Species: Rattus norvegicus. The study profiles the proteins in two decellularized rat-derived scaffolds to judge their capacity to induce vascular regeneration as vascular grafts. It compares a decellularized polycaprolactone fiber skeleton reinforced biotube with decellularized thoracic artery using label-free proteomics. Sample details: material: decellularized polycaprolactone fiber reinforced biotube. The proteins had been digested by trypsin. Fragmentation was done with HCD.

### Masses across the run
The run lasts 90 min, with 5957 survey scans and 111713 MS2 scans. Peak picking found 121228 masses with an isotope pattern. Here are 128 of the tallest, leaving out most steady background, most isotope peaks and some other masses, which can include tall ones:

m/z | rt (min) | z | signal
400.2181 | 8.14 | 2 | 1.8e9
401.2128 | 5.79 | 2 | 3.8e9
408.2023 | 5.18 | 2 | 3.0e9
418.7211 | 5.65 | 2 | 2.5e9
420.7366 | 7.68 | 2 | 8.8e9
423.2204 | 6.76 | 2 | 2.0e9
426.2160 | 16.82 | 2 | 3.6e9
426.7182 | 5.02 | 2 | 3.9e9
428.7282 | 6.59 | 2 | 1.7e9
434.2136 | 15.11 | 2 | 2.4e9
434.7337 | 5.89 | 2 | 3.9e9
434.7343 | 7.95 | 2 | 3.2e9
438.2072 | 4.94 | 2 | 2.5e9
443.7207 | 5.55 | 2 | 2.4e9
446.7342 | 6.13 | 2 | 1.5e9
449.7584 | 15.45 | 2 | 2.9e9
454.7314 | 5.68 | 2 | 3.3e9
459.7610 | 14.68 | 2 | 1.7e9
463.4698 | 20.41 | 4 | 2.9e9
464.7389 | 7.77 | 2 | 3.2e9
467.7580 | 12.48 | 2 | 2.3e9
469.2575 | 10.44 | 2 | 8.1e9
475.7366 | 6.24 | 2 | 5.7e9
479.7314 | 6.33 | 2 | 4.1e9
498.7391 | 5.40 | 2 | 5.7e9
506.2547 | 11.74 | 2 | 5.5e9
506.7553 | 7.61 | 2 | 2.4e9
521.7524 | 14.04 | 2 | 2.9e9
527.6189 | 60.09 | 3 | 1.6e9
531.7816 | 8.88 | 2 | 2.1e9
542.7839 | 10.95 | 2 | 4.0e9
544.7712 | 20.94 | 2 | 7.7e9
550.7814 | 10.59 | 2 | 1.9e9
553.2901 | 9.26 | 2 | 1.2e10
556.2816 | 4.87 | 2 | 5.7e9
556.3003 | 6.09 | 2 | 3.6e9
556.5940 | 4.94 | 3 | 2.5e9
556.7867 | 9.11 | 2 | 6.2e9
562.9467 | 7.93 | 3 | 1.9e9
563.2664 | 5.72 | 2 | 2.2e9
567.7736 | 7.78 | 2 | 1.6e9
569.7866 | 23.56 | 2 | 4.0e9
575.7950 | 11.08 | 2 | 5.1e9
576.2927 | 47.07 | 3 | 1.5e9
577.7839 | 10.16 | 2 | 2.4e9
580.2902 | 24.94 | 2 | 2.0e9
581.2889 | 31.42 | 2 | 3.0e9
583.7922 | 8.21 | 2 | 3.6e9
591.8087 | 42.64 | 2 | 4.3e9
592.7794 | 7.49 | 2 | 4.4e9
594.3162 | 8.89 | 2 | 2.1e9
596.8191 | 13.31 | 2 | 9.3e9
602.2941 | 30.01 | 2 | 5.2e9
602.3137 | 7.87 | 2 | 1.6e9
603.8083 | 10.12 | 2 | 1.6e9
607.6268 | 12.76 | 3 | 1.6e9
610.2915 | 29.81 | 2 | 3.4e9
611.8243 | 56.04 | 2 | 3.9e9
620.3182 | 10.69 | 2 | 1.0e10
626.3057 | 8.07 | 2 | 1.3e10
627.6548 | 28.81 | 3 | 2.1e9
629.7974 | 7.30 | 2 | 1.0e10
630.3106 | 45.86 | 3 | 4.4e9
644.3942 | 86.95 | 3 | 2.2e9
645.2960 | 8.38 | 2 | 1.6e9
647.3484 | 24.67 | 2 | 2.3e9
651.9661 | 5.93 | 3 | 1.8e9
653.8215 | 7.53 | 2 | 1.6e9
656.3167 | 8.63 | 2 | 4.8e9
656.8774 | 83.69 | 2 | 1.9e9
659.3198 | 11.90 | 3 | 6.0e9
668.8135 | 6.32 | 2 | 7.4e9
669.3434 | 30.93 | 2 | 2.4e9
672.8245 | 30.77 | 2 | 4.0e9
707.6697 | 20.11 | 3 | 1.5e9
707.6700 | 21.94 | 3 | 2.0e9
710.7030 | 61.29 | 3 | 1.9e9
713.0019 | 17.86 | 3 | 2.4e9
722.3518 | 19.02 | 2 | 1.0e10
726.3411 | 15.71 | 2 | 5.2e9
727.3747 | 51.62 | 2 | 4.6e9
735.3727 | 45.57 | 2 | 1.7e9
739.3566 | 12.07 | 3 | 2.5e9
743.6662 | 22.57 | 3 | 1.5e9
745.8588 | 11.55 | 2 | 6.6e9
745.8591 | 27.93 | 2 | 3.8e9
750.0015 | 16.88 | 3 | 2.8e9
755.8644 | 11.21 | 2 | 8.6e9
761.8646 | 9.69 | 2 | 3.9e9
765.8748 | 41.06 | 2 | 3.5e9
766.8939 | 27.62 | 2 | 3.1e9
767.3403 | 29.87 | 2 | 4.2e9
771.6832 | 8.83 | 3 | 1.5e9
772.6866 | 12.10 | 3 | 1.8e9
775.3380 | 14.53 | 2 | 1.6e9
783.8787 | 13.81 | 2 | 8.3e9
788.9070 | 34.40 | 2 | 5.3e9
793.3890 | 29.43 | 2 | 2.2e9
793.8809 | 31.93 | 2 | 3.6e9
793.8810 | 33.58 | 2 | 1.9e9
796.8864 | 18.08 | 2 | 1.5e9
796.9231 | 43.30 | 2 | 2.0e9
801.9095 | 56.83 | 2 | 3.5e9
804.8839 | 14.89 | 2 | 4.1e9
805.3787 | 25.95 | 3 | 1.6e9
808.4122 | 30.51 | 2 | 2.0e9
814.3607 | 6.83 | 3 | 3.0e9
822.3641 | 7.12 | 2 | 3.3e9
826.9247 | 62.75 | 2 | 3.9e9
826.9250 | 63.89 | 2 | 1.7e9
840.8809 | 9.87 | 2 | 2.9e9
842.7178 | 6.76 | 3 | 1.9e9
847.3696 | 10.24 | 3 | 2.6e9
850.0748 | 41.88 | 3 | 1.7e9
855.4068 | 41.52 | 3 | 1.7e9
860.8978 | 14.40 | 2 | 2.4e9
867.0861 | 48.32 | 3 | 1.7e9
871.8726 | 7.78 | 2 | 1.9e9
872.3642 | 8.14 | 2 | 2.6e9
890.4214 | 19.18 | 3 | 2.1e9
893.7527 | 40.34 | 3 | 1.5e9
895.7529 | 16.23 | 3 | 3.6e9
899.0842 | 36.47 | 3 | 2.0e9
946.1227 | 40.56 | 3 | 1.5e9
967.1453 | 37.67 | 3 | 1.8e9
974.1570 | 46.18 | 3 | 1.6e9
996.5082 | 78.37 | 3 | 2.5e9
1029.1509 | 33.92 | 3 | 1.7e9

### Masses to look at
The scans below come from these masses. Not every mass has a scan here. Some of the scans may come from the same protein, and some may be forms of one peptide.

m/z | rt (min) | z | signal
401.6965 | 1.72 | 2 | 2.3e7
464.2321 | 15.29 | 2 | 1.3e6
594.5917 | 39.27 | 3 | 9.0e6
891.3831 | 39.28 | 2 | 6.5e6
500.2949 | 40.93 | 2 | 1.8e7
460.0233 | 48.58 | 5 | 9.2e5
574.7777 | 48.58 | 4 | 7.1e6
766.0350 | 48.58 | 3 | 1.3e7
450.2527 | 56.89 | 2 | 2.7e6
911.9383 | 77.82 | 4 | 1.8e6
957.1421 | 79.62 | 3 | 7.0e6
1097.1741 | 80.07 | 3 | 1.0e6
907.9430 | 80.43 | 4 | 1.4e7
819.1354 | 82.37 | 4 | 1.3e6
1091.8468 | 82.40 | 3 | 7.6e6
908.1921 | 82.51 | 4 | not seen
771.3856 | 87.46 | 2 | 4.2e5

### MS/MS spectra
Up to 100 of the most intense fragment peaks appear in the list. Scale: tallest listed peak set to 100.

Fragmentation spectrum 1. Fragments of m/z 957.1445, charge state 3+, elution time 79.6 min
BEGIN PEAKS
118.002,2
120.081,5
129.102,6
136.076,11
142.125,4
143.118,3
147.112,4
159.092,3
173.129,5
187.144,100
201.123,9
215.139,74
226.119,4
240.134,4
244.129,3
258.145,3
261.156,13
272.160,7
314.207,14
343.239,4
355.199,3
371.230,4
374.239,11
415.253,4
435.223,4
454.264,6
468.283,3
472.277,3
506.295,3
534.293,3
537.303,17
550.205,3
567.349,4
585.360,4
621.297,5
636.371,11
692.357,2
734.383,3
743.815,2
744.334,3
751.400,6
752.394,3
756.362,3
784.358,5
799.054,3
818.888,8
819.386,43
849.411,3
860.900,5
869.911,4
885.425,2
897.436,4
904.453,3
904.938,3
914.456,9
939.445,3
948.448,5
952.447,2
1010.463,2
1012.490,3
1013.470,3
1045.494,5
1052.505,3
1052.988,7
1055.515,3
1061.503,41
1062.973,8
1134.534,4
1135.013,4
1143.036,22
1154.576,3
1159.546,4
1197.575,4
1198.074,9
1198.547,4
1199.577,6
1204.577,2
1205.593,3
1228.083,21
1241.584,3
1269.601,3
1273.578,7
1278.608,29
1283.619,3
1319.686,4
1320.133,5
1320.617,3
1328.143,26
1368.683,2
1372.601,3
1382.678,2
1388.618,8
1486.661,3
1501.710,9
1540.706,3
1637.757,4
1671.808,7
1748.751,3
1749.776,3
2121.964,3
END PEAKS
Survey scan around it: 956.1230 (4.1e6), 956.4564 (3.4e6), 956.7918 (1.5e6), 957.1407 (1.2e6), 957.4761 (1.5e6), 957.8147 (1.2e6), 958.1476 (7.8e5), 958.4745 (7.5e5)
Assigned peaks: y_1 (147.112), y_2 (261.156), y_3 (374.239), y_4 (537.303), y_5 (636.371), y_6 (751.400), y_7 (914.456), y_8 (1045.494), y_9 (1159.546), y_10 (1273.578), y_11 (1388.618), y_12 (1501.710), y_14 (1671.808), y_15++ (904.938), y_16++ (948.448), y_18 (2121.964), y_18++ (1061.503), y_19++ (1143.036), y_20++ (1199.577), y_21++ (1228.083), y_22++ (1278.608), y_23++ (1328.143), b_2 (215.139), b_3 (314.207), b_4 (415.253), b_5 (472.277), b_6 (585.360), y_1-H2O (129.102), y_2-NH3 (244.129), y_7-NH3 (897.436), y_16-H2O++ (939.445), y_18-H2O++ (1052.505), y_18-NH3++ (1052.988), y_22-H2O++ (1269.601), b_5-H2O (454.264), b_6-H2O (567.349), b_17-NH3++ (904.453), a_2 (187.144), internal VT-CO (173.129), internal VT (201.123), internal VTG-H2O (240.134), internal VTG (258.145), internal TGL (272.160), internal IVTG (371.230), internal TGLY (435.223), internal PESHGI (621.297), imm. Y (136.076)
Leading candidate: TIVTGLYPESHGIIDNNMYDVYLNK (prob. 0.99)
Source protein: Ectonucleotide pyrophosphatase/phosphodiesterase family member 3 (Enpp3, P97675)

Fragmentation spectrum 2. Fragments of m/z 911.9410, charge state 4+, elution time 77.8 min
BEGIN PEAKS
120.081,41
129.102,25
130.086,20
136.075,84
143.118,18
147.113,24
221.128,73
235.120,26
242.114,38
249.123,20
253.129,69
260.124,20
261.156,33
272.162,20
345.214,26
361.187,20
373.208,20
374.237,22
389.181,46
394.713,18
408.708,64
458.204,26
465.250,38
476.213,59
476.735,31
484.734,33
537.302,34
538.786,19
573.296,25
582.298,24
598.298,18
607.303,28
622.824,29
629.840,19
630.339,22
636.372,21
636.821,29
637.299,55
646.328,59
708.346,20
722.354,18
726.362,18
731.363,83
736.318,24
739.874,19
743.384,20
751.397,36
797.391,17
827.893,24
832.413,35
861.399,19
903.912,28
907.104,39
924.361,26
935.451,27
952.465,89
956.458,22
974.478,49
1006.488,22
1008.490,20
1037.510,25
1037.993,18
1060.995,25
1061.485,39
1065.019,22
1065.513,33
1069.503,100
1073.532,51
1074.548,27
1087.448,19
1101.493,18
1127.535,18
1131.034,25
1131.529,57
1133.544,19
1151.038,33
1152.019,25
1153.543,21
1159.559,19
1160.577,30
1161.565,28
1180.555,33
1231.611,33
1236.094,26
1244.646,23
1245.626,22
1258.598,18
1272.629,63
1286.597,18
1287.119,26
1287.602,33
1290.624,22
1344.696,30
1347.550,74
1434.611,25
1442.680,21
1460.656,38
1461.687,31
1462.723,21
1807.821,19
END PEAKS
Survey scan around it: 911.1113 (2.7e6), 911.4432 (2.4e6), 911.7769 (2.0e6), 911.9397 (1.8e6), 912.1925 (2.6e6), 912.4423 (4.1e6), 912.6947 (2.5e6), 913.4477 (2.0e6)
Relative to scan 1, this peptide measures about 775.32 Da heavier. The peaks in common include that scan's y_1, y_2, y_3, y_4, y_5 and y_6.
Assigned peaks: y_1 (147.113), y_2 (261.156), y_3 (374.237), y_4 (537.302), y_5 (636.372), y_6 (751.397), y_8 (1061.485), y_16++ (956.458), y_18++ (1069.503), y_19++ (1151.038), y_21++ (1236.094), y_22++ (1286.597), b_2 (249.123), b_7 (861.399), b_8 (974.478), b_9 (1073.532), b_11 (1231.611), b_12 (1344.696), y_1-H2O (129.102), y_1-NH3 (130.086), y_15-NH3 (1807.821), y_15-H2O++ (903.912), y_18-NH3++ (1060.995), b_11-H2O++ (607.303), a_2 (221.128), internal TGL (272.162), internal PNHYTI (726.362), imm. F (120.081), imm. Y (136.075)
Leading candidate: TFPNHYTIVTGLYPESHGIIDNNM[+15.9949]YDVYLNK (prob. 0.98)
Source protein: Ectonucleotide pyrophosphatase/phosphodiesterase family member 3 (Enpp3, P97675)

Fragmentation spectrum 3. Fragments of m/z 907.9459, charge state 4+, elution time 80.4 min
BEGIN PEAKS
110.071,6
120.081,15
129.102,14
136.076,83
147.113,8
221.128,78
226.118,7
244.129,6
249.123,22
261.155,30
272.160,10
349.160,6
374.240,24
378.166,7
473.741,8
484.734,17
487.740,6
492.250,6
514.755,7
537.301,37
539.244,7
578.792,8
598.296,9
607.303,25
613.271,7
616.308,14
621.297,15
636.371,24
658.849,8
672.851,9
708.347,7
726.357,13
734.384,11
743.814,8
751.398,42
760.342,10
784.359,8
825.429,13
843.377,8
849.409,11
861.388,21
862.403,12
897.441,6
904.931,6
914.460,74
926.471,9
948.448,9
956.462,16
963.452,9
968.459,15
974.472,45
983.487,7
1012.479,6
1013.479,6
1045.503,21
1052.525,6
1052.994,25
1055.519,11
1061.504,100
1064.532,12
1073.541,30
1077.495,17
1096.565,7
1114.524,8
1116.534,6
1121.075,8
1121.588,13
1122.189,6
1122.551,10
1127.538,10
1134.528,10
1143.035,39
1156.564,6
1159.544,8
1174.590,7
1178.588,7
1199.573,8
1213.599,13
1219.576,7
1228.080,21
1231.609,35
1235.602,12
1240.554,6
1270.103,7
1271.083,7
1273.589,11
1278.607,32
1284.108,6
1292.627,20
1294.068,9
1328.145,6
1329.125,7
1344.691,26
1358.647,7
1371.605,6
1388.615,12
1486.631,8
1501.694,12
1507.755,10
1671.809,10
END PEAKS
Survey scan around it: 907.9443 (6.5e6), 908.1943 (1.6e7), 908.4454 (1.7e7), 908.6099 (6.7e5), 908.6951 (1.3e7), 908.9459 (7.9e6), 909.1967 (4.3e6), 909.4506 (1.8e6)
Relative to scan 2, this peptide measures about 15.98 Da lighter. Recurring here: scan 2's b_11, b_12, y_1, y_2, y_3, y_4, y_5 and y_6. Shifted by that mass, divided by the ion's charge: that scan's y_8 to 1045.503, y_16++ to 948.448, y_18++ to 1061.504, y_19++ to 1143.035, y_21++ to 1228.080.
Assigned peaks: y_1 (147.113), y_2 (261.155), y_3 (374.240), y_4 (537.301), y_5 (636.371), y_6 (751.398), y_7 (914.460), y_8 (1045.503), y_9 (1159.544), y_10 (1273.589), y_11 (1388.615), y_12 (1501.694), y_14 (1671.809), y_15++ (904.931), y_16++ (948.448), y_18++ (1061.504), y_19++ (1143.035), y_20++ (1199.573), y_21++ (1228.080), y_22++ (1278.607), y_23++ (1328.145), y_29+++ (1127.538), b_2 (249.123), b_6 (760.342), b_7 (861.388), b_8 (974.472), b_8++ (487.740), b_9 (1073.541), b_10 (1174.590), b_11 (1231.609), b_11++ (616.308), b_12 (1344.691), b_12++ (672.851), b_13 (1507.755), b_19++ (1064.532), b_20++ (1121.075), b_21++ (1178.588), b_22++ (1235.602), b_23++ (1292.627), y_1-H2O (129.102), y_2-NH3 (244.129), y_7-NH3 (897.441), y_18-NH3++ (1052.994), y_21-NH3++ (1219.576), y_22-NH3++ (1270.103), b_7-H2O (843.377), b_8-H2O (956.462), b_10-H2O++ (578.792), b_11-H2O (1213.599), b_11-H2O++ (607.303), b_23-NH3++ (1284.108), a_2 (221.128), internal TGL (272.160), internal PNH (349.160), internal YDV (378.166), internal PNHYT (613.271), internal PESHGI (621.297), internal PNHYTI (726.357), imm. H (110.071), imm. F (120.081), imm. Y (136.076)
Leading candidate: TFPNHYTIVTGLYPESHGIIDNNMYDVYLNK (prob. 0.90)
Source protein: Ectonucleotide pyrophosphatase/phosphodiesterase family member 3 (Enpp3, P97675)

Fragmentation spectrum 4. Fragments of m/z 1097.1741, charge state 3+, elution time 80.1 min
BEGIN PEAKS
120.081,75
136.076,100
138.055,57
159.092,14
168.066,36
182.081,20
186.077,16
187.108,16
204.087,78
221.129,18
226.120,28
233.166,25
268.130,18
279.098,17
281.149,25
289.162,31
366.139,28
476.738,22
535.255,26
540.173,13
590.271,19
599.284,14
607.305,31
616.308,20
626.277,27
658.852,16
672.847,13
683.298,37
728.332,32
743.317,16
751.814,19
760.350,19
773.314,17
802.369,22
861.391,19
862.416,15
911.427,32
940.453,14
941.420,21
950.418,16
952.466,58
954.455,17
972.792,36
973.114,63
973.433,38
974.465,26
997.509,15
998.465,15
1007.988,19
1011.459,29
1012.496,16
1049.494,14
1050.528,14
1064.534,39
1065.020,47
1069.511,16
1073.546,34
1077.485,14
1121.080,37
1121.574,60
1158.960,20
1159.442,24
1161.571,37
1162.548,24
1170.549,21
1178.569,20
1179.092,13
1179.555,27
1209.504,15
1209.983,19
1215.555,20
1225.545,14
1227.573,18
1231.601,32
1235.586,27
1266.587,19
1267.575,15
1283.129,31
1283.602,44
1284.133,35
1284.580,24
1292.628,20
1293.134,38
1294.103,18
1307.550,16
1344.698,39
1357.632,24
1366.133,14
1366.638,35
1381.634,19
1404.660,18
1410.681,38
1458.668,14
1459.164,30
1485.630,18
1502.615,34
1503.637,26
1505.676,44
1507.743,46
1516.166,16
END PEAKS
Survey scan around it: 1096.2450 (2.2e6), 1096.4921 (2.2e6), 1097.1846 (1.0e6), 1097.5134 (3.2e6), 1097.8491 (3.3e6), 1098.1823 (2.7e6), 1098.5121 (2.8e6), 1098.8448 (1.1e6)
Relative to scan 2, this peptide measures about 355.23 Da lighter. Shared peaks include that scan's b_7, b_8, b_9, b_11 and b_12. Moved by the same mass, divided by the ion's charge: that scan's y_19++ to 973.433 (y_16++ here).
Assigned peaks: y_1 (182.081), y_2 (281.149), y_16++ (973.433), b_6 (760.350), b_7 (861.391), b_8 (974.465), b_9 (1073.546), b_11 (1231.601), b_11++ (616.308), b_12 (1344.698), b_12++ (672.847), b_13 (1507.743), b_18++ (1007.988), b_19++ (1064.534), b_20++ (1121.080), b_21++ (1178.569), b_22++ (1235.586), b_23++ (1292.628), b_24++ (1366.133), y_16-CH4SO++ (941.420), b_6-NH3 (743.317), b_11-H2O++ (607.305), b_23-H2O++ (1283.602), b_23-NH3++ (1284.133), b_24-NH3++ (1357.632), a_2 (221.129), internal NM[+15.9949]YD (540.173), imm. F (120.081), imm. Y (136.076), b_20++ isotope (1121.574), b_23++ isotope (1293.134), b_24++ isotope (1366.638)
Leading candidate: TFPNHYTIVTGLYPESHGIIDNNM[+15.9949]YDVY (prob. 0.99)
Source protein: Ectonucleotide pyrophosphatase/phosphodiesterase family member 3 (Enpp3, P97675)

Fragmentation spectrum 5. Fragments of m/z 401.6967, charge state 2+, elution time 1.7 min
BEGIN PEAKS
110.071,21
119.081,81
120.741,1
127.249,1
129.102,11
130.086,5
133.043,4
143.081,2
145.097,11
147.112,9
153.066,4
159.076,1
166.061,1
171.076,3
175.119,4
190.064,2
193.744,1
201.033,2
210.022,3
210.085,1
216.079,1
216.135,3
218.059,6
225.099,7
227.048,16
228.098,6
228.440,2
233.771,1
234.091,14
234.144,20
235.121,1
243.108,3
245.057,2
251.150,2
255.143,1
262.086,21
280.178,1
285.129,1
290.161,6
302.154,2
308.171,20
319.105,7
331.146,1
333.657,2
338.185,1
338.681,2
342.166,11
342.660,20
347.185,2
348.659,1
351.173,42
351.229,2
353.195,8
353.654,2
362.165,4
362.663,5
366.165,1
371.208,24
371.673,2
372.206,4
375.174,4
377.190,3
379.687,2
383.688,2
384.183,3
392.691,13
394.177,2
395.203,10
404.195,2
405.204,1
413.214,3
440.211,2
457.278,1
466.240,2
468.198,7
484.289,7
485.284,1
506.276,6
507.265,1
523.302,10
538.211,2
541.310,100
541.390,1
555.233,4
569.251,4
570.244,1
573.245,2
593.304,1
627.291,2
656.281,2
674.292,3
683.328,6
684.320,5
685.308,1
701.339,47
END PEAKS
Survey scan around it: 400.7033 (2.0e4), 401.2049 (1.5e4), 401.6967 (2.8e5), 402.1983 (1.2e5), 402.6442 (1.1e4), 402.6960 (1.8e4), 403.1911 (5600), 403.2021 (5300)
Assigned peaks: y_1 (147.112), y_2 (234.144), y_3 (371.208), y_4 (484.289), y_5 (541.310), y_6 (701.339), y_6++ (351.173), b_2 (262.086), b_3 (319.105), b_5 (569.251), b_5++ (285.129), b_6 (656.281), y_1-H2O (129.102), y_1-NH3 (130.086), y_2-H2O (216.135), y_3-H2O (353.195), y_5-H2O (523.302), y_6-H2O (683.328), y_6-NH3 (684.320), y_6-H2O++ (342.166), y_6-NH3++ (342.660), a_2 (234.091), p-H2O++ (392.691), internal C[+57.0215]G-CO (190.064), internal C[+57.0215]G (218.059), internal HS (225.099), internal LH (251.150), internal GLH (308.171), internal LHS (338.185), internal GLHS (395.203), imm. H (110.071), imm. C(cam) (133.043)
Leading candidate: TC[+57.0215]GLHSK (prob. 0.99)
Source protein: Ectonucleotide pyrophosphatase/phosphodiesterase family member 3 (Enpp3, P97675)

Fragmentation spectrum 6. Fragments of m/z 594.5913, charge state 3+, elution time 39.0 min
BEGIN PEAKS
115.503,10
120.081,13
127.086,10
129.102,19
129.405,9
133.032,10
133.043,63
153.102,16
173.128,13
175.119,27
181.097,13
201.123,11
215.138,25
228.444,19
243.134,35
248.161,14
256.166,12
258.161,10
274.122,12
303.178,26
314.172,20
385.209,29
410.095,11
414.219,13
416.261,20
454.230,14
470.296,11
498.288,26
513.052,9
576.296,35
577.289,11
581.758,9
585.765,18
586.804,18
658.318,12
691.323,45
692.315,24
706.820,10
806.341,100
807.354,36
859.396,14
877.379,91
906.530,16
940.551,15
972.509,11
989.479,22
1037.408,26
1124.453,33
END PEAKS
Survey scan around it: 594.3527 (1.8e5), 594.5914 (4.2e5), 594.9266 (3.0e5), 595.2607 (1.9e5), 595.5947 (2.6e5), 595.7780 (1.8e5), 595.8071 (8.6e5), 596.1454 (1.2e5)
Assigned peaks: y_1 (175.119), y_2 (303.178), y_3 (416.261), y_4 (576.296), y_5 (691.323), y_6 (806.341), y_7 (877.379), y_8 (1037.408), y_9 (1124.453), b_2 (243.134), b_3 (314.172), b_4 (385.209), b_5 (498.288), b_6 (658.318), a_2 (215.138), a_5 (470.296), internal AAL (256.166), internal LC[+57.0215] (274.122), imm. C(cam) (133.043)
Leading candidate: LEAALC[+57.0215]SC[+57.0215]ADDC[+57.0215]LQR (prob. 0.99)
Source protein: Ectonucleotide pyrophosphatase/phosphodiesterase family member 3 (Enpp3, P97675)

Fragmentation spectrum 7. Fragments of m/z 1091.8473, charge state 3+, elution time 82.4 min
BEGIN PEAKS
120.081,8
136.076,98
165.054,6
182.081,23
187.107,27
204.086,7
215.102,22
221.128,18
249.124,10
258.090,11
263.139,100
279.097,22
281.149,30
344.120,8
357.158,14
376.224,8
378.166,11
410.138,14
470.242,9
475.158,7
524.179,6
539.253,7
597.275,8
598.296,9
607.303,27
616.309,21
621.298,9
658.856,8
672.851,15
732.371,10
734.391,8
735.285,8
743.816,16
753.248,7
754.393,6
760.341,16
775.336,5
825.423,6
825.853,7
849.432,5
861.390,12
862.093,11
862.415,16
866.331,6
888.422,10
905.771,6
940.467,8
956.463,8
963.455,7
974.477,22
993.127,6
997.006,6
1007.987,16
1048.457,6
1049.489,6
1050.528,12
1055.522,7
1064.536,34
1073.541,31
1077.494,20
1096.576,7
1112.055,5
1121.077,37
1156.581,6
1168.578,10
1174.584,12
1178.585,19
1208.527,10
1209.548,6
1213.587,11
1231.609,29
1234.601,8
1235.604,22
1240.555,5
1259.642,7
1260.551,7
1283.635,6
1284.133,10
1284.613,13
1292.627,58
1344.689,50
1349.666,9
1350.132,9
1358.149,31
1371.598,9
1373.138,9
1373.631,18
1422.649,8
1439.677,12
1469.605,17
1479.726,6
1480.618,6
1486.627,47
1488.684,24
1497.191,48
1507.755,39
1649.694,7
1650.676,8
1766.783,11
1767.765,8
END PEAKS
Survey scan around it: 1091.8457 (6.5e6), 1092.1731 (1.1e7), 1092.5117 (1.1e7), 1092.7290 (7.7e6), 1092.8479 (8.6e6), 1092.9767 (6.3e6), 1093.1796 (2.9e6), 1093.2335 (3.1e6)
Against scan 4, this peptide measures about 15.98 Da lighter. The peaks in common include scan 4's b_18++, b_19++, b_20++, b_21++, b_22++, b_23++, y_1 and y_2. Moved by the same mass, divided by the ion's charge: that scan's b_24++ to 1358.149.
Assigned peaks: y_1 (182.081), y_2 (281.149), y_15 (1766.783), b_2 (249.124), b_5 (597.275), b_6 (760.341), b_7 (861.390), b_8 (974.477), b_9 (1073.541), b_10 (1174.584), b_11 (1231.609), b_11++ (616.309), b_12 (1344.689), b_12++ (672.851), b_13 (1507.755), b_18++ (1007.987), b_19++ (1064.536), b_20++ (1121.077), b_21++ (1178.585), b_22++ (1235.604), b_23++ (1292.627), b_24++ (1358.149), b_25++ (1439.677), b_26++ (1497.191), y_2-H2O (263.139), y_3-H2O (378.166), b_8-H2O (956.463), b_9-H2O (1055.522), b_10-H2O (1156.581), b_11-H2O++ (607.303), b_20-H2O++ (1112.055), b_26-NH3++ (1488.684), a_2 (221.128), internal DV-CO (187.107), internal DV (215.102), internal YD (279.097), internal DNN (344.120), internal MYD (410.138), internal DNNM (475.158), internal NMYD (524.179), internal PESHGI (621.298), imm. F (120.081), imm. Y (136.076)
Leading candidate: TFPNHYTIVTGLYPESHGIIDNNMYDVY (prob. 0.99)
Source protein: Ectonucleotide pyrophosphatase/phosphodiesterase family member 3 (Enpp3, P97675)

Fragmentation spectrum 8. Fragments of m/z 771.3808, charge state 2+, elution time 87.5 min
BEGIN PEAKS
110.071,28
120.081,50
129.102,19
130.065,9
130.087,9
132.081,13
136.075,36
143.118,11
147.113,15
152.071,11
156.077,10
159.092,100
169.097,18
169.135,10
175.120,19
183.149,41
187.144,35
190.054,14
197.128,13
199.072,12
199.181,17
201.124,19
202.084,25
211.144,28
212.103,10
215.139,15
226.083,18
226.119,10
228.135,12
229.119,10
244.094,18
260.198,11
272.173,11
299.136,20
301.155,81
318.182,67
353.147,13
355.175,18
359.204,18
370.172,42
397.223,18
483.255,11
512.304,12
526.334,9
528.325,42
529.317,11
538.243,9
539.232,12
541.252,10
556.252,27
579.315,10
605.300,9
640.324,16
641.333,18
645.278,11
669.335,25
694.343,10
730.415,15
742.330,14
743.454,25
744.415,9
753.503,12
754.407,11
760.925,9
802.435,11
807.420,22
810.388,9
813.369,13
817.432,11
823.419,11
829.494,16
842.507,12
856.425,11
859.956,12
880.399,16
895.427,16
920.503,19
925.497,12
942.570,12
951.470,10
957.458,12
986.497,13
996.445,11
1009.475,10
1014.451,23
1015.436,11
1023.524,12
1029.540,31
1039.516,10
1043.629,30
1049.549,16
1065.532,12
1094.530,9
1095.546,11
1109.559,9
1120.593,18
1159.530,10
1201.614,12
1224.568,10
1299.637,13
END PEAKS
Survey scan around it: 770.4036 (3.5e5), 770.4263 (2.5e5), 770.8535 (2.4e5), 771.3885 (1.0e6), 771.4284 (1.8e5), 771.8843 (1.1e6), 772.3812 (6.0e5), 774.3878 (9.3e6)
Assigned peaks: y_2 (318.182), y_4 (528.325), y_8 (986.497), b_2 (202.084), b_3 (299.136), b_4 (370.172), b_5 (556.252), b_6 (742.330), b_9 (1014.451), b_11 (1224.568), b_4-NH3 (353.147), b_5-H2O (538.243), b_5-NH3 (539.232), b_9-H2O (996.445), internal PAW (355.175), internal PIW (397.223), imm. W (159.092)
Leading candidate: SNPAWWSGQPIWL (prob. 0.99)
Source protein: Ectonucleotide pyrophosphatase/phosphodiesterase family member 3 (Enpp3, P97675)

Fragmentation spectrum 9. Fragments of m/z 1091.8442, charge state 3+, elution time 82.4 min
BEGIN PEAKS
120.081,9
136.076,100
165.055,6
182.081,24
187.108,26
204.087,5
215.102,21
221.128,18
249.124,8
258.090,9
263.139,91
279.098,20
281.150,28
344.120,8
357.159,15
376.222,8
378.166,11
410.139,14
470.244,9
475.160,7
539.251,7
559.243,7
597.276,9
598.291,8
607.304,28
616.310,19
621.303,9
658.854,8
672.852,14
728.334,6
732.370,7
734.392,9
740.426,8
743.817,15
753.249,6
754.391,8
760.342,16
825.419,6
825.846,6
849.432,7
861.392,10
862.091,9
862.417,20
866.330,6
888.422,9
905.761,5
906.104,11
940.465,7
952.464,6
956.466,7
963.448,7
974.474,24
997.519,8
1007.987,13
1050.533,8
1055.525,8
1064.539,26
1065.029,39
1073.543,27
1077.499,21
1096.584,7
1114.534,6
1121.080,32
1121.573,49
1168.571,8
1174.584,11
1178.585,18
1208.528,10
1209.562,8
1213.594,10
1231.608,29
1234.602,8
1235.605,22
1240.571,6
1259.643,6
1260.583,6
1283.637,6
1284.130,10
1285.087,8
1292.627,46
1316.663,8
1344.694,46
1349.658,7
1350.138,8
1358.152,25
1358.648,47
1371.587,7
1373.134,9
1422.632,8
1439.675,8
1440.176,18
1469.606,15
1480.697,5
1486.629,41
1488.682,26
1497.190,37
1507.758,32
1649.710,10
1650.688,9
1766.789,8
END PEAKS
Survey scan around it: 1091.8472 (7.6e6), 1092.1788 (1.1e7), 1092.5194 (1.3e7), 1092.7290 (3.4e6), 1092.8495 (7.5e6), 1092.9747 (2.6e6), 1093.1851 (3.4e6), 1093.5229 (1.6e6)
The same precursor as scan 7 and at about the same time. The peaks in common include scan 7's b_21++, b_22++, b_23++, b_24++, b_25++, b_26++, y_1 and y_2.
Assigned peaks: y_1 (182.081), y_2 (281.150), y_4 (559.243), b_2 (249.124), b_5 (597.276), b_6 (760.342), b_7 (861.392), b_8 (974.474), b_9 (1073.543), b_10 (1174.584), b_11 (1231.608), b_11++ (616.310), b_12 (1344.694), b_12++ (672.852), b_13 (1507.758), b_13++ (754.391), b_18++ (1007.987), b_19++ (1064.539), b_20++ (1121.080), b_21++ (1178.585), b_22++ (1235.605), b_23++ (1292.627), b_24++ (1358.152), b_25++ (1439.675), b_26++ (1497.190), y_2-H2O (263.139), y_3-H2O (378.166), b_8-H2O (956.466), b_9-H2O (1055.525), b_11-H2O (1213.594), b_11-H2O++ (607.304), b_26-NH3++ (1488.682), a_2 (221.128), internal DV-CO (187.108), internal DV (215.102), internal YD (279.098), internal DNN (344.120), internal MYD (410.139), internal DNNM (475.160), internal PESHGI (621.303), imm. F (120.081), imm. Y (136.076), b_20++ isotope (1121.573), b_24++ isotope (1358.648), b_25++ isotope (1440.176)
Leading candidate: TFPNHYTIVTGLYPESHGIIDNNMYDVY (prob. 0.99)
Source protein: Ectonucleotide pyrophosphatase/phosphodiesterase family member 3 (Enpp3, P97675)

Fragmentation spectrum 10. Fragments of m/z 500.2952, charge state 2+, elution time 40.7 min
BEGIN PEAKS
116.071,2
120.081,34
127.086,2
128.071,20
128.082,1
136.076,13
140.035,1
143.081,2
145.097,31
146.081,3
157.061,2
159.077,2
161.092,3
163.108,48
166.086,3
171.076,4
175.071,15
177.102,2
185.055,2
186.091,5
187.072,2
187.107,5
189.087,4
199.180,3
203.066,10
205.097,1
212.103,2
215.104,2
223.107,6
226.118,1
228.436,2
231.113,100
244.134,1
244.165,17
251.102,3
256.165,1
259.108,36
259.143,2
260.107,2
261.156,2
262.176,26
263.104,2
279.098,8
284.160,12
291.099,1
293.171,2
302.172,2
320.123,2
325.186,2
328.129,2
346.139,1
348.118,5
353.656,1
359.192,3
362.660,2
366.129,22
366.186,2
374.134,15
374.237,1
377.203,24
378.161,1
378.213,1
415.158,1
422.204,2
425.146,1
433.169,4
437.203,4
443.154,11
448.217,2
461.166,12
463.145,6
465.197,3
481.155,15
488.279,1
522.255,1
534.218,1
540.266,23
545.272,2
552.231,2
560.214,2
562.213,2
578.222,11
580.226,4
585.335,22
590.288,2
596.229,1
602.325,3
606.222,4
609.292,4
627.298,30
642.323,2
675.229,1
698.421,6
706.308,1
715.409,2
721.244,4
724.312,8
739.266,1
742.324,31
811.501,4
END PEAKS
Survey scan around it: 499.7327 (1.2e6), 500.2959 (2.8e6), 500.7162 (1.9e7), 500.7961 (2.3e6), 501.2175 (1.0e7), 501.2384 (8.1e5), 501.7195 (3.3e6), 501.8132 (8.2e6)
Assigned peaks: y_2 (261.156), y_3 (374.237), y_4 (488.279), y_5 (585.335), y_5++ (293.171), y_6 (698.421), y_7 (811.501), b_2 (189.087), b_3 (302.172), y_2-NH3 (244.134), b_2-H2O (171.076), b_3-H2O (284.160), a_2 (161.092)
Leading candidate: STLLPNINK (prob. 0.80)
Source protein: Ectonucleotide pyrophosphatase/phosphodiesterase family member 3 (Enpp3, P97675), if the peptide is right

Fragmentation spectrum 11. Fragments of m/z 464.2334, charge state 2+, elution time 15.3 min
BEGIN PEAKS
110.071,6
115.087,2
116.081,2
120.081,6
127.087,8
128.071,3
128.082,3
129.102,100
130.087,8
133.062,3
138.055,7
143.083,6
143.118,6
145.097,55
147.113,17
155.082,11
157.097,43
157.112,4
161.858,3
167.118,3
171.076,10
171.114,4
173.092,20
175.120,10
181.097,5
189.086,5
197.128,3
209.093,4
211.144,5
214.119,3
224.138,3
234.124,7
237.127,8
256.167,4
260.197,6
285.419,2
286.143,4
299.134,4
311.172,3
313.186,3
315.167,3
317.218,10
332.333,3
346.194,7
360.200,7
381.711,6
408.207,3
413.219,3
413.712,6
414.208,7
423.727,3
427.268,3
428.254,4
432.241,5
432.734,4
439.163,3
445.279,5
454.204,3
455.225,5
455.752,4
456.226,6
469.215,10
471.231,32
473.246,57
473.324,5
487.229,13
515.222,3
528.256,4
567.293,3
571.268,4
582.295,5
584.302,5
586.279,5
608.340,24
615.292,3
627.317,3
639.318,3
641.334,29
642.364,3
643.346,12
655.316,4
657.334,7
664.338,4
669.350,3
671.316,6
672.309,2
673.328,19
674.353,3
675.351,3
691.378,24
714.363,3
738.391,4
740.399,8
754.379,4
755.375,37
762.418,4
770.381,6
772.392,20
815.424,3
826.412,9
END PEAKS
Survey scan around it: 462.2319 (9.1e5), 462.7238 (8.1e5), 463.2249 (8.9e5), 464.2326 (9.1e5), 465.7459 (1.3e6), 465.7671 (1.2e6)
Assigned peaks: y_1 (147.113), y_2 (260.197), y_3 (317.218), y_4 (445.279), y_5 (608.340), y_6 (755.375), y_7 (826.412), y_7++ (413.712), b_2 (173.092), y_1-H2O (129.102), y_1-NH3 (130.087), y_4-H2O (427.268), y_4-NH3 (428.254), y_6-CH4SO (691.378), y_7-CH4SO (762.418), y_7-CH4SO++ (381.711), b_2-H2O (155.082), a_2 (145.097), p-H2O++ (455.225), internal M[+15.9949]YQ (439.163)
Leading candidate: TAM[+15.9949]YQGLK (prob. 0.99)
Source protein: Ectonucleotide pyrophosphatase/phosphodiesterase family member 3 (Enpp3, P97675)

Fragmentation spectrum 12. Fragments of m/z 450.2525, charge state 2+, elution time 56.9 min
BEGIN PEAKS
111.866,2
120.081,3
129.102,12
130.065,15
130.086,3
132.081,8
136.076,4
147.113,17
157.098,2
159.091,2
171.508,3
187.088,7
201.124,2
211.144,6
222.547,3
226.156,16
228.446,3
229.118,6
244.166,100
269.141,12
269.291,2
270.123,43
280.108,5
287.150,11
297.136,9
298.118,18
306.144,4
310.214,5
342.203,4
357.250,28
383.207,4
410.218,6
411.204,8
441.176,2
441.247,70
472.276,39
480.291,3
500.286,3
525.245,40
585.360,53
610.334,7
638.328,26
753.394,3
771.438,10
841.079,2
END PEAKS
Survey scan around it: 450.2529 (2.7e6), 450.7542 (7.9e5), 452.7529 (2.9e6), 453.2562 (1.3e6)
Assigned peaks: y_1 (147.113), y_2 (244.166), y_3 (357.250), y_4 (472.276), y_5 (585.360), y_6 (771.438), b_6 (753.394), y_1-H2O (129.102), y_1-NH3 (130.086), y_2-H2O (226.156), b_2-H2O (297.136), b_2-NH3 (298.118), b_3-H2O (410.218), b_3-NH3 (411.204), b_4-H2O (525.245), b_5-H2O (638.328), a_2 (287.150), p-H2O++ (441.247), internal LD-CO (201.124), internal LP (211.144), internal LD (229.118), internal LDL (342.203), imm. W (159.091)
Leading candidate: QWLDLPK (prob. 0.99)
Source protein: Ectonucleotide pyrophosphatase/phosphodiesterase family member 3 (Enpp3, P97675)

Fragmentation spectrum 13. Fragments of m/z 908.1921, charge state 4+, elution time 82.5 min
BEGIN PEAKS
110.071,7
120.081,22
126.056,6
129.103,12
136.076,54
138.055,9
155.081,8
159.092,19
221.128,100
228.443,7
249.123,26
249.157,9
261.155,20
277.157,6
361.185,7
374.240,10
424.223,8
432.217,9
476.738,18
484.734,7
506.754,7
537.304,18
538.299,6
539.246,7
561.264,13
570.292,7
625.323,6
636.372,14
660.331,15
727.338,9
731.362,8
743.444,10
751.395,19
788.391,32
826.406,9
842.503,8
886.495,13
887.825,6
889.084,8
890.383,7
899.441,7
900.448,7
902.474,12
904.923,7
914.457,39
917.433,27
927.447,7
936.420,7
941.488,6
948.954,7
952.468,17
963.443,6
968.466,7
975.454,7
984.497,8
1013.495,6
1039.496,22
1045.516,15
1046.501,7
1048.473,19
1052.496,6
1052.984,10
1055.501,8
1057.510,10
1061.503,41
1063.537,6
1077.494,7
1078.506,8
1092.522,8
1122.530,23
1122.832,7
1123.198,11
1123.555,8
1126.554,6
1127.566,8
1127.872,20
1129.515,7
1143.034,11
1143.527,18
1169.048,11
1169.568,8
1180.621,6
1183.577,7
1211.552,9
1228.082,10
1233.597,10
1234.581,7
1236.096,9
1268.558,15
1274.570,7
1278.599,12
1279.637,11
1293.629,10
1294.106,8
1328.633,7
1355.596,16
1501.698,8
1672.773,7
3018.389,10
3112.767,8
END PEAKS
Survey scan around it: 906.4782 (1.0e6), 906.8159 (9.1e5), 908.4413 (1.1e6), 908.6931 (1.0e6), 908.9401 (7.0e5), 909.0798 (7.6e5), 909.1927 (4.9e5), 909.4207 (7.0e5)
Against scan 3, the neutral mass is about 0.98 Da heavier. Recurring here: scan 3's y_6, y_7, y_12, y_15++, y_18++, y_19++, y_21++ and y_22++. Shifted by that mass, divided by the ion's charge: that scan's b_8 to 975.454, b_22++ to 1236.096, y_29+++ to 1127.872.
Assigned peaks: y_2 (261.155), y_3 (374.240), y_4 (537.304), y_5 (636.372), y_6 (751.395), y_7 (914.457), y_12 (1501.698), y_15++ (904.923), y_18++ (1061.503), y_19++ (1143.034), y_21++ (1228.082), y_22++ (1278.599), y_29+++ (1127.872), b_2 (249.123), b_8 (975.454), b_22++ (1236.096), y_1-H2O (129.103), y_18-H2O++ (1052.496), y_18-NH3++ (1052.984), b_9-NH3 (1057.510), b_12-NH3 (1328.633), a_2 (221.128), internal LY (277.157), internal PN[+0.9840]HYTI (727.338), imm. H (110.071), imm. F (120.081), imm. Y (136.076), y_19++ isotope (1143.527)
Leading candidate: TFPN[+0.9840]HYTIVTGLYPESHGIIDNNMYDVYLNK (prob. 0.75); or TFPNHYTIVTGLYPESHGIIDNNMYDVYLNK as its M+1 isotope (prob. 0.15)
Source protein: Ectonucleotide pyrophosphatase/phosphodiesterase family member 3 (Enpp3, P97675)

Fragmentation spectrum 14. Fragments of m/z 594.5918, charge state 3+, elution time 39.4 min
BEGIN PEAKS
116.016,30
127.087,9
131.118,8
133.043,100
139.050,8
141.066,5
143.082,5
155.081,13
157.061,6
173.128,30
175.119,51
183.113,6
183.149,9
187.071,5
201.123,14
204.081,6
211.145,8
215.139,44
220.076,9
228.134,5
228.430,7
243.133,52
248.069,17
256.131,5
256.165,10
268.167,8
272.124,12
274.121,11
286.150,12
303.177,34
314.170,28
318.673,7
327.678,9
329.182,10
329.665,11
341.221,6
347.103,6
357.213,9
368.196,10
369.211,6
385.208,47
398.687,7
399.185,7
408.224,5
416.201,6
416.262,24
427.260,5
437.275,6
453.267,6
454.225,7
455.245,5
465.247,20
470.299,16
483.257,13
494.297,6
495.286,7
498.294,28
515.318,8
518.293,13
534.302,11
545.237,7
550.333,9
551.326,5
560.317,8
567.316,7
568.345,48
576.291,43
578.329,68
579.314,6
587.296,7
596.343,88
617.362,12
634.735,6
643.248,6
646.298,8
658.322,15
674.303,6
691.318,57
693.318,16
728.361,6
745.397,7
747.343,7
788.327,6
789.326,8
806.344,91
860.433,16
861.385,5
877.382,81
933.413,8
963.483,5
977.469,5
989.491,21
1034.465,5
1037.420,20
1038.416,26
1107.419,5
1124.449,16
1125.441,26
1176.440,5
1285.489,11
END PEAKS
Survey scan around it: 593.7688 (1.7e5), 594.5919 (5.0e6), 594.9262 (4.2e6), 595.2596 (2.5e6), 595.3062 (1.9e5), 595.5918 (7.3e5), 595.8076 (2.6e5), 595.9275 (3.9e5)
Same precursor as scan 6 and at about the same time. The peaks in common include that scan's y_2, y_3, y_4, y_5, y_6, y_7, y_8 and y_9.
Assigned peaks: y_1 (175.119), y_2 (303.177), y_3 (416.262), y_4 (576.291), y_5 (691.318), y_6 (806.344), y_7 (877.382), y_8 (1037.420), y_9 (1124.449), b_2 (243.133), b_3 (314.170), b_4 (385.208), b_5 (498.294), b_6 (658.322), y_2-NH3 (286.150), y_6-H2O (788.327), y_6-NH3 (789.326), y_9-NH3 (1107.419), a_2 (215.139), a_4 (357.213), a_5 (470.299), internal AAL (256.165), internal EAA (272.124), internal C[+57.0215]AD (347.103), imm. C(cam) (133.043), y_8 isotope (1038.416)
Leading candidate: LEAALC[+57.0215]SC[+57.0215]ADDC[+57.0215]LQR (prob. 0.99)
Source protein: Ectonucleotide pyrophosphatase/phosphodiesterase family member 3 (Enpp3, P97675)

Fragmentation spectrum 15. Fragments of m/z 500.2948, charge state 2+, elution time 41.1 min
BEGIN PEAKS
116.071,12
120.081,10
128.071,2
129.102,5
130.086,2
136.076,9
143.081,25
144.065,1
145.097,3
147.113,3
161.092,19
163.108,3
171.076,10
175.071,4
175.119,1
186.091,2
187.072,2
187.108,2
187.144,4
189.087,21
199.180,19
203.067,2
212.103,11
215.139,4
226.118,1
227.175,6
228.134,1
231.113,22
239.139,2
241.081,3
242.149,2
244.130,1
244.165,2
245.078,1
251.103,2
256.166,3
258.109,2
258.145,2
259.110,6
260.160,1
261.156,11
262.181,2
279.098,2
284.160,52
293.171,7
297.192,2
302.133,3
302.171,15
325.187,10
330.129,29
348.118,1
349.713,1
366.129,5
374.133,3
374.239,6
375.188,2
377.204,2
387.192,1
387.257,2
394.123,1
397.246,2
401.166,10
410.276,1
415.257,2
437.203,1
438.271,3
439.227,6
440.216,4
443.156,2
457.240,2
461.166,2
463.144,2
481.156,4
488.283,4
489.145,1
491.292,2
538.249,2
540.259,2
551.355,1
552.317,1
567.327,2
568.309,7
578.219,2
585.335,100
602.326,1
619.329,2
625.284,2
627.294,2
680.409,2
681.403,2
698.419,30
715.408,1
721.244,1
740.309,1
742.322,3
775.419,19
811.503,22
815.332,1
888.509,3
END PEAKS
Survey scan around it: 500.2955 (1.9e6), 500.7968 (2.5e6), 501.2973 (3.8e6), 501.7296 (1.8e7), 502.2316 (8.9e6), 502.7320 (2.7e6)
Assigned peaks: y_1 (147.113), y_2 (261.156), y_3 (374.239), y_4 (488.283), y_5 (585.335), y_5++ (293.171), y_6 (698.419), y_6++ (349.713), y_7 (811.503), b_2 (189.087), b_3 (302.171), b_4 (415.257), y_1-H2O (129.102), y_1-NH3 (130.086), y_2-NH3 (244.130), y_5-NH3 (568.309), b_2-H2O (171.076), b_3-H2O (284.160), b_4-H2O (397.246), a_2 (161.092), a_4 (387.257), p-H2O++ (491.292), internal TL-CO (187.144), internal LL-CO (199.180), internal PN (212.103), internal TL (215.139), internal LL (227.175), internal NI (228.134), internal LPN (325.187), internal LLPN (438.271), internal PNIN (439.227)
Leading candidate: STLLPNINK (prob. 0.99)
Source protein: Ectonucleotide pyrophosphatase/phosphodiesterase family member 3 (Enpp3, P97675)

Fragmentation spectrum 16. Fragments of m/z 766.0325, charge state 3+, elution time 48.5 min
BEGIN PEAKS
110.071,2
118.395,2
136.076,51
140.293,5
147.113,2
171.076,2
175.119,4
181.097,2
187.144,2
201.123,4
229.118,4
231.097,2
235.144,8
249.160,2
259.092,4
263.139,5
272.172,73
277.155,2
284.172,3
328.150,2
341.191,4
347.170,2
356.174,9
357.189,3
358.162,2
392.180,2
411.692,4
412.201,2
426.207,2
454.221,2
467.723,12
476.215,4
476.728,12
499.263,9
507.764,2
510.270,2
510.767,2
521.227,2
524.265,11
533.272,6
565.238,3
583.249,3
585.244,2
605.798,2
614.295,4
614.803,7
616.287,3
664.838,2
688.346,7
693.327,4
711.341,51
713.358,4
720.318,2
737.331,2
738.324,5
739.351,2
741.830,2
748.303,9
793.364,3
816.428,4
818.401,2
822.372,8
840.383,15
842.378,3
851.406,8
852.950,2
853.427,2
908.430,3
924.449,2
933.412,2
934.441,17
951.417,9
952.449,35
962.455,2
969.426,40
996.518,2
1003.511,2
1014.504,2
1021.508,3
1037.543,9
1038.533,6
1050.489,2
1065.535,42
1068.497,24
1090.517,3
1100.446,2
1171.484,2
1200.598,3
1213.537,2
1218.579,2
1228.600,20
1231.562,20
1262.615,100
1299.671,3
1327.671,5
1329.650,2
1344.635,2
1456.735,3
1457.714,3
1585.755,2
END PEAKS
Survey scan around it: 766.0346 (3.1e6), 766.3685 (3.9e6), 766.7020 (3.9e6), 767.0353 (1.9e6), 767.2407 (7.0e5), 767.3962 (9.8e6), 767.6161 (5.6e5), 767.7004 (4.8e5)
Assigned peaks: y_1 (147.113), y_2 (284.172), y_3 (341.191), y_5 (499.263), y_6 (614.295), y_7 (711.341), y_7++ (356.174), y_8 (840.383), y_9 (969.426), y_10 (1068.497), y_11 (1231.562), y_11++ (616.287), y_12 (1344.635), b_3 (357.189), b_6 (688.346), b_7 (851.406), b_7++ (426.207), b_8 (952.449), b_8++ (476.728), b_9 (1065.535), b_9++ (533.272), b_10 (1228.600), b_10++ (614.803), b_11 (1327.671), b_13 (1585.755), y_7-H2O (693.327), y_7-H2O++ (347.170), y_8-H2O (822.372), y_8-H2O++ (411.692), y_9-H2O (951.417), y_9-H2O++ (476.215), y_10-H2O (1050.489), y_11-H2O (1213.537), b_8-H2O (934.441), b_8-H2O++ (467.723), b_9-H2O++ (524.265), b_10-H2O++ (605.798), a_9 (1037.543), a_10 (1200.598), a_11 (1299.671), internal VE-CO (201.123), internal VE (229.118), internal EE-CO (231.097), internal YV-CO (235.144), internal IY-CO (249.160), internal EE (259.092), internal YV (263.139), internal IY (277.155), internal VEE (358.162), internal YVE (392.180), internal YVEE (521.227), internal PDSAGH (565.238), imm. H (110.071), imm. Y (136.076)
Leading candidate: AERPSFYTIYVEEPDSAGHK (prob. 0.99)
Source protein: Ectonucleotide pyrophosphatase/phosphodiesterase family member 3 (Enpp3, P97675)

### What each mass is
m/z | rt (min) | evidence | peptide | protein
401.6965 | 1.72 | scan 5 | TC[+57.0215]GLHSK | Enpp3
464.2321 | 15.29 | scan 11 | TAM[+15.9949]YQGLK | Enpp3
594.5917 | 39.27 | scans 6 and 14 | LEAALC[+57.0215]SC[+57.0215]ADDC[+57.0215]LQR | Enpp3
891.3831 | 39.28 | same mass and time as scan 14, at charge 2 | LEAALC[+57.0215]SC[+57.0215]ADDC[+57.0215]LQR | Enpp3
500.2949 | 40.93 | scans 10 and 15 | STLLPNINK | Enpp3
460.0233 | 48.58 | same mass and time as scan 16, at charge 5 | AERPSFYTIYVEEPDSAGHK | Enpp3
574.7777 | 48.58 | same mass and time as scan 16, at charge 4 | AERPSFYTIYVEEPDSAGHK | Enpp3
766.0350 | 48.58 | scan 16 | AERPSFYTIYVEEPDSAGHK | Enpp3
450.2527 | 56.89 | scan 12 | QWLDLPK | Enpp3
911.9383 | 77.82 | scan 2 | TFPNHYTIVTGLYPESHGIIDNNM[+15.9949]YDVYLNK | Enpp3
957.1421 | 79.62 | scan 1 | TIVTGLYPESHGIIDNNMYDVYLNK | Enpp3
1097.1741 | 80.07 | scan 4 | TFPNHYTIVTGLYPESHGIIDNNM[+15.9949]YDVY | Enpp3
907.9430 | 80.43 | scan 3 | TFPNHYTIVTGLYPESHGIIDNNMYDVYLNK | Enpp3
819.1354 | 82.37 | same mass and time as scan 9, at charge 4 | TFPNHYTIVTGLYPESHGIIDNNMYDVY | Enpp3
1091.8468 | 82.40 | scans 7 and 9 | TFPNHYTIVTGLYPESHGIIDNNMYDVY | Enpp3
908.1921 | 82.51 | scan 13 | TFPN[+0.9840]HYTIVTGLYPESHGIIDNNMYDVYLNK (uncertain) | Enpp3
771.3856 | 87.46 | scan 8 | SNPAWWSGQPIWL | Enpp3

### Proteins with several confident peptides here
- Scans 1, 2, 3, 4, 5, 6, 7, 8, 9, 11, 12, 13, 14, 15 and 16: 10 peptides of Ectonucleotide pyrophosphatase/phosphodiesterase family member 3 (Enpp3, P97675). These scans cover residues 109-123, 179-187, 190-196, 206-236, 246-266 and 305-331 of its 875 residues. Scan 10 may belong here too.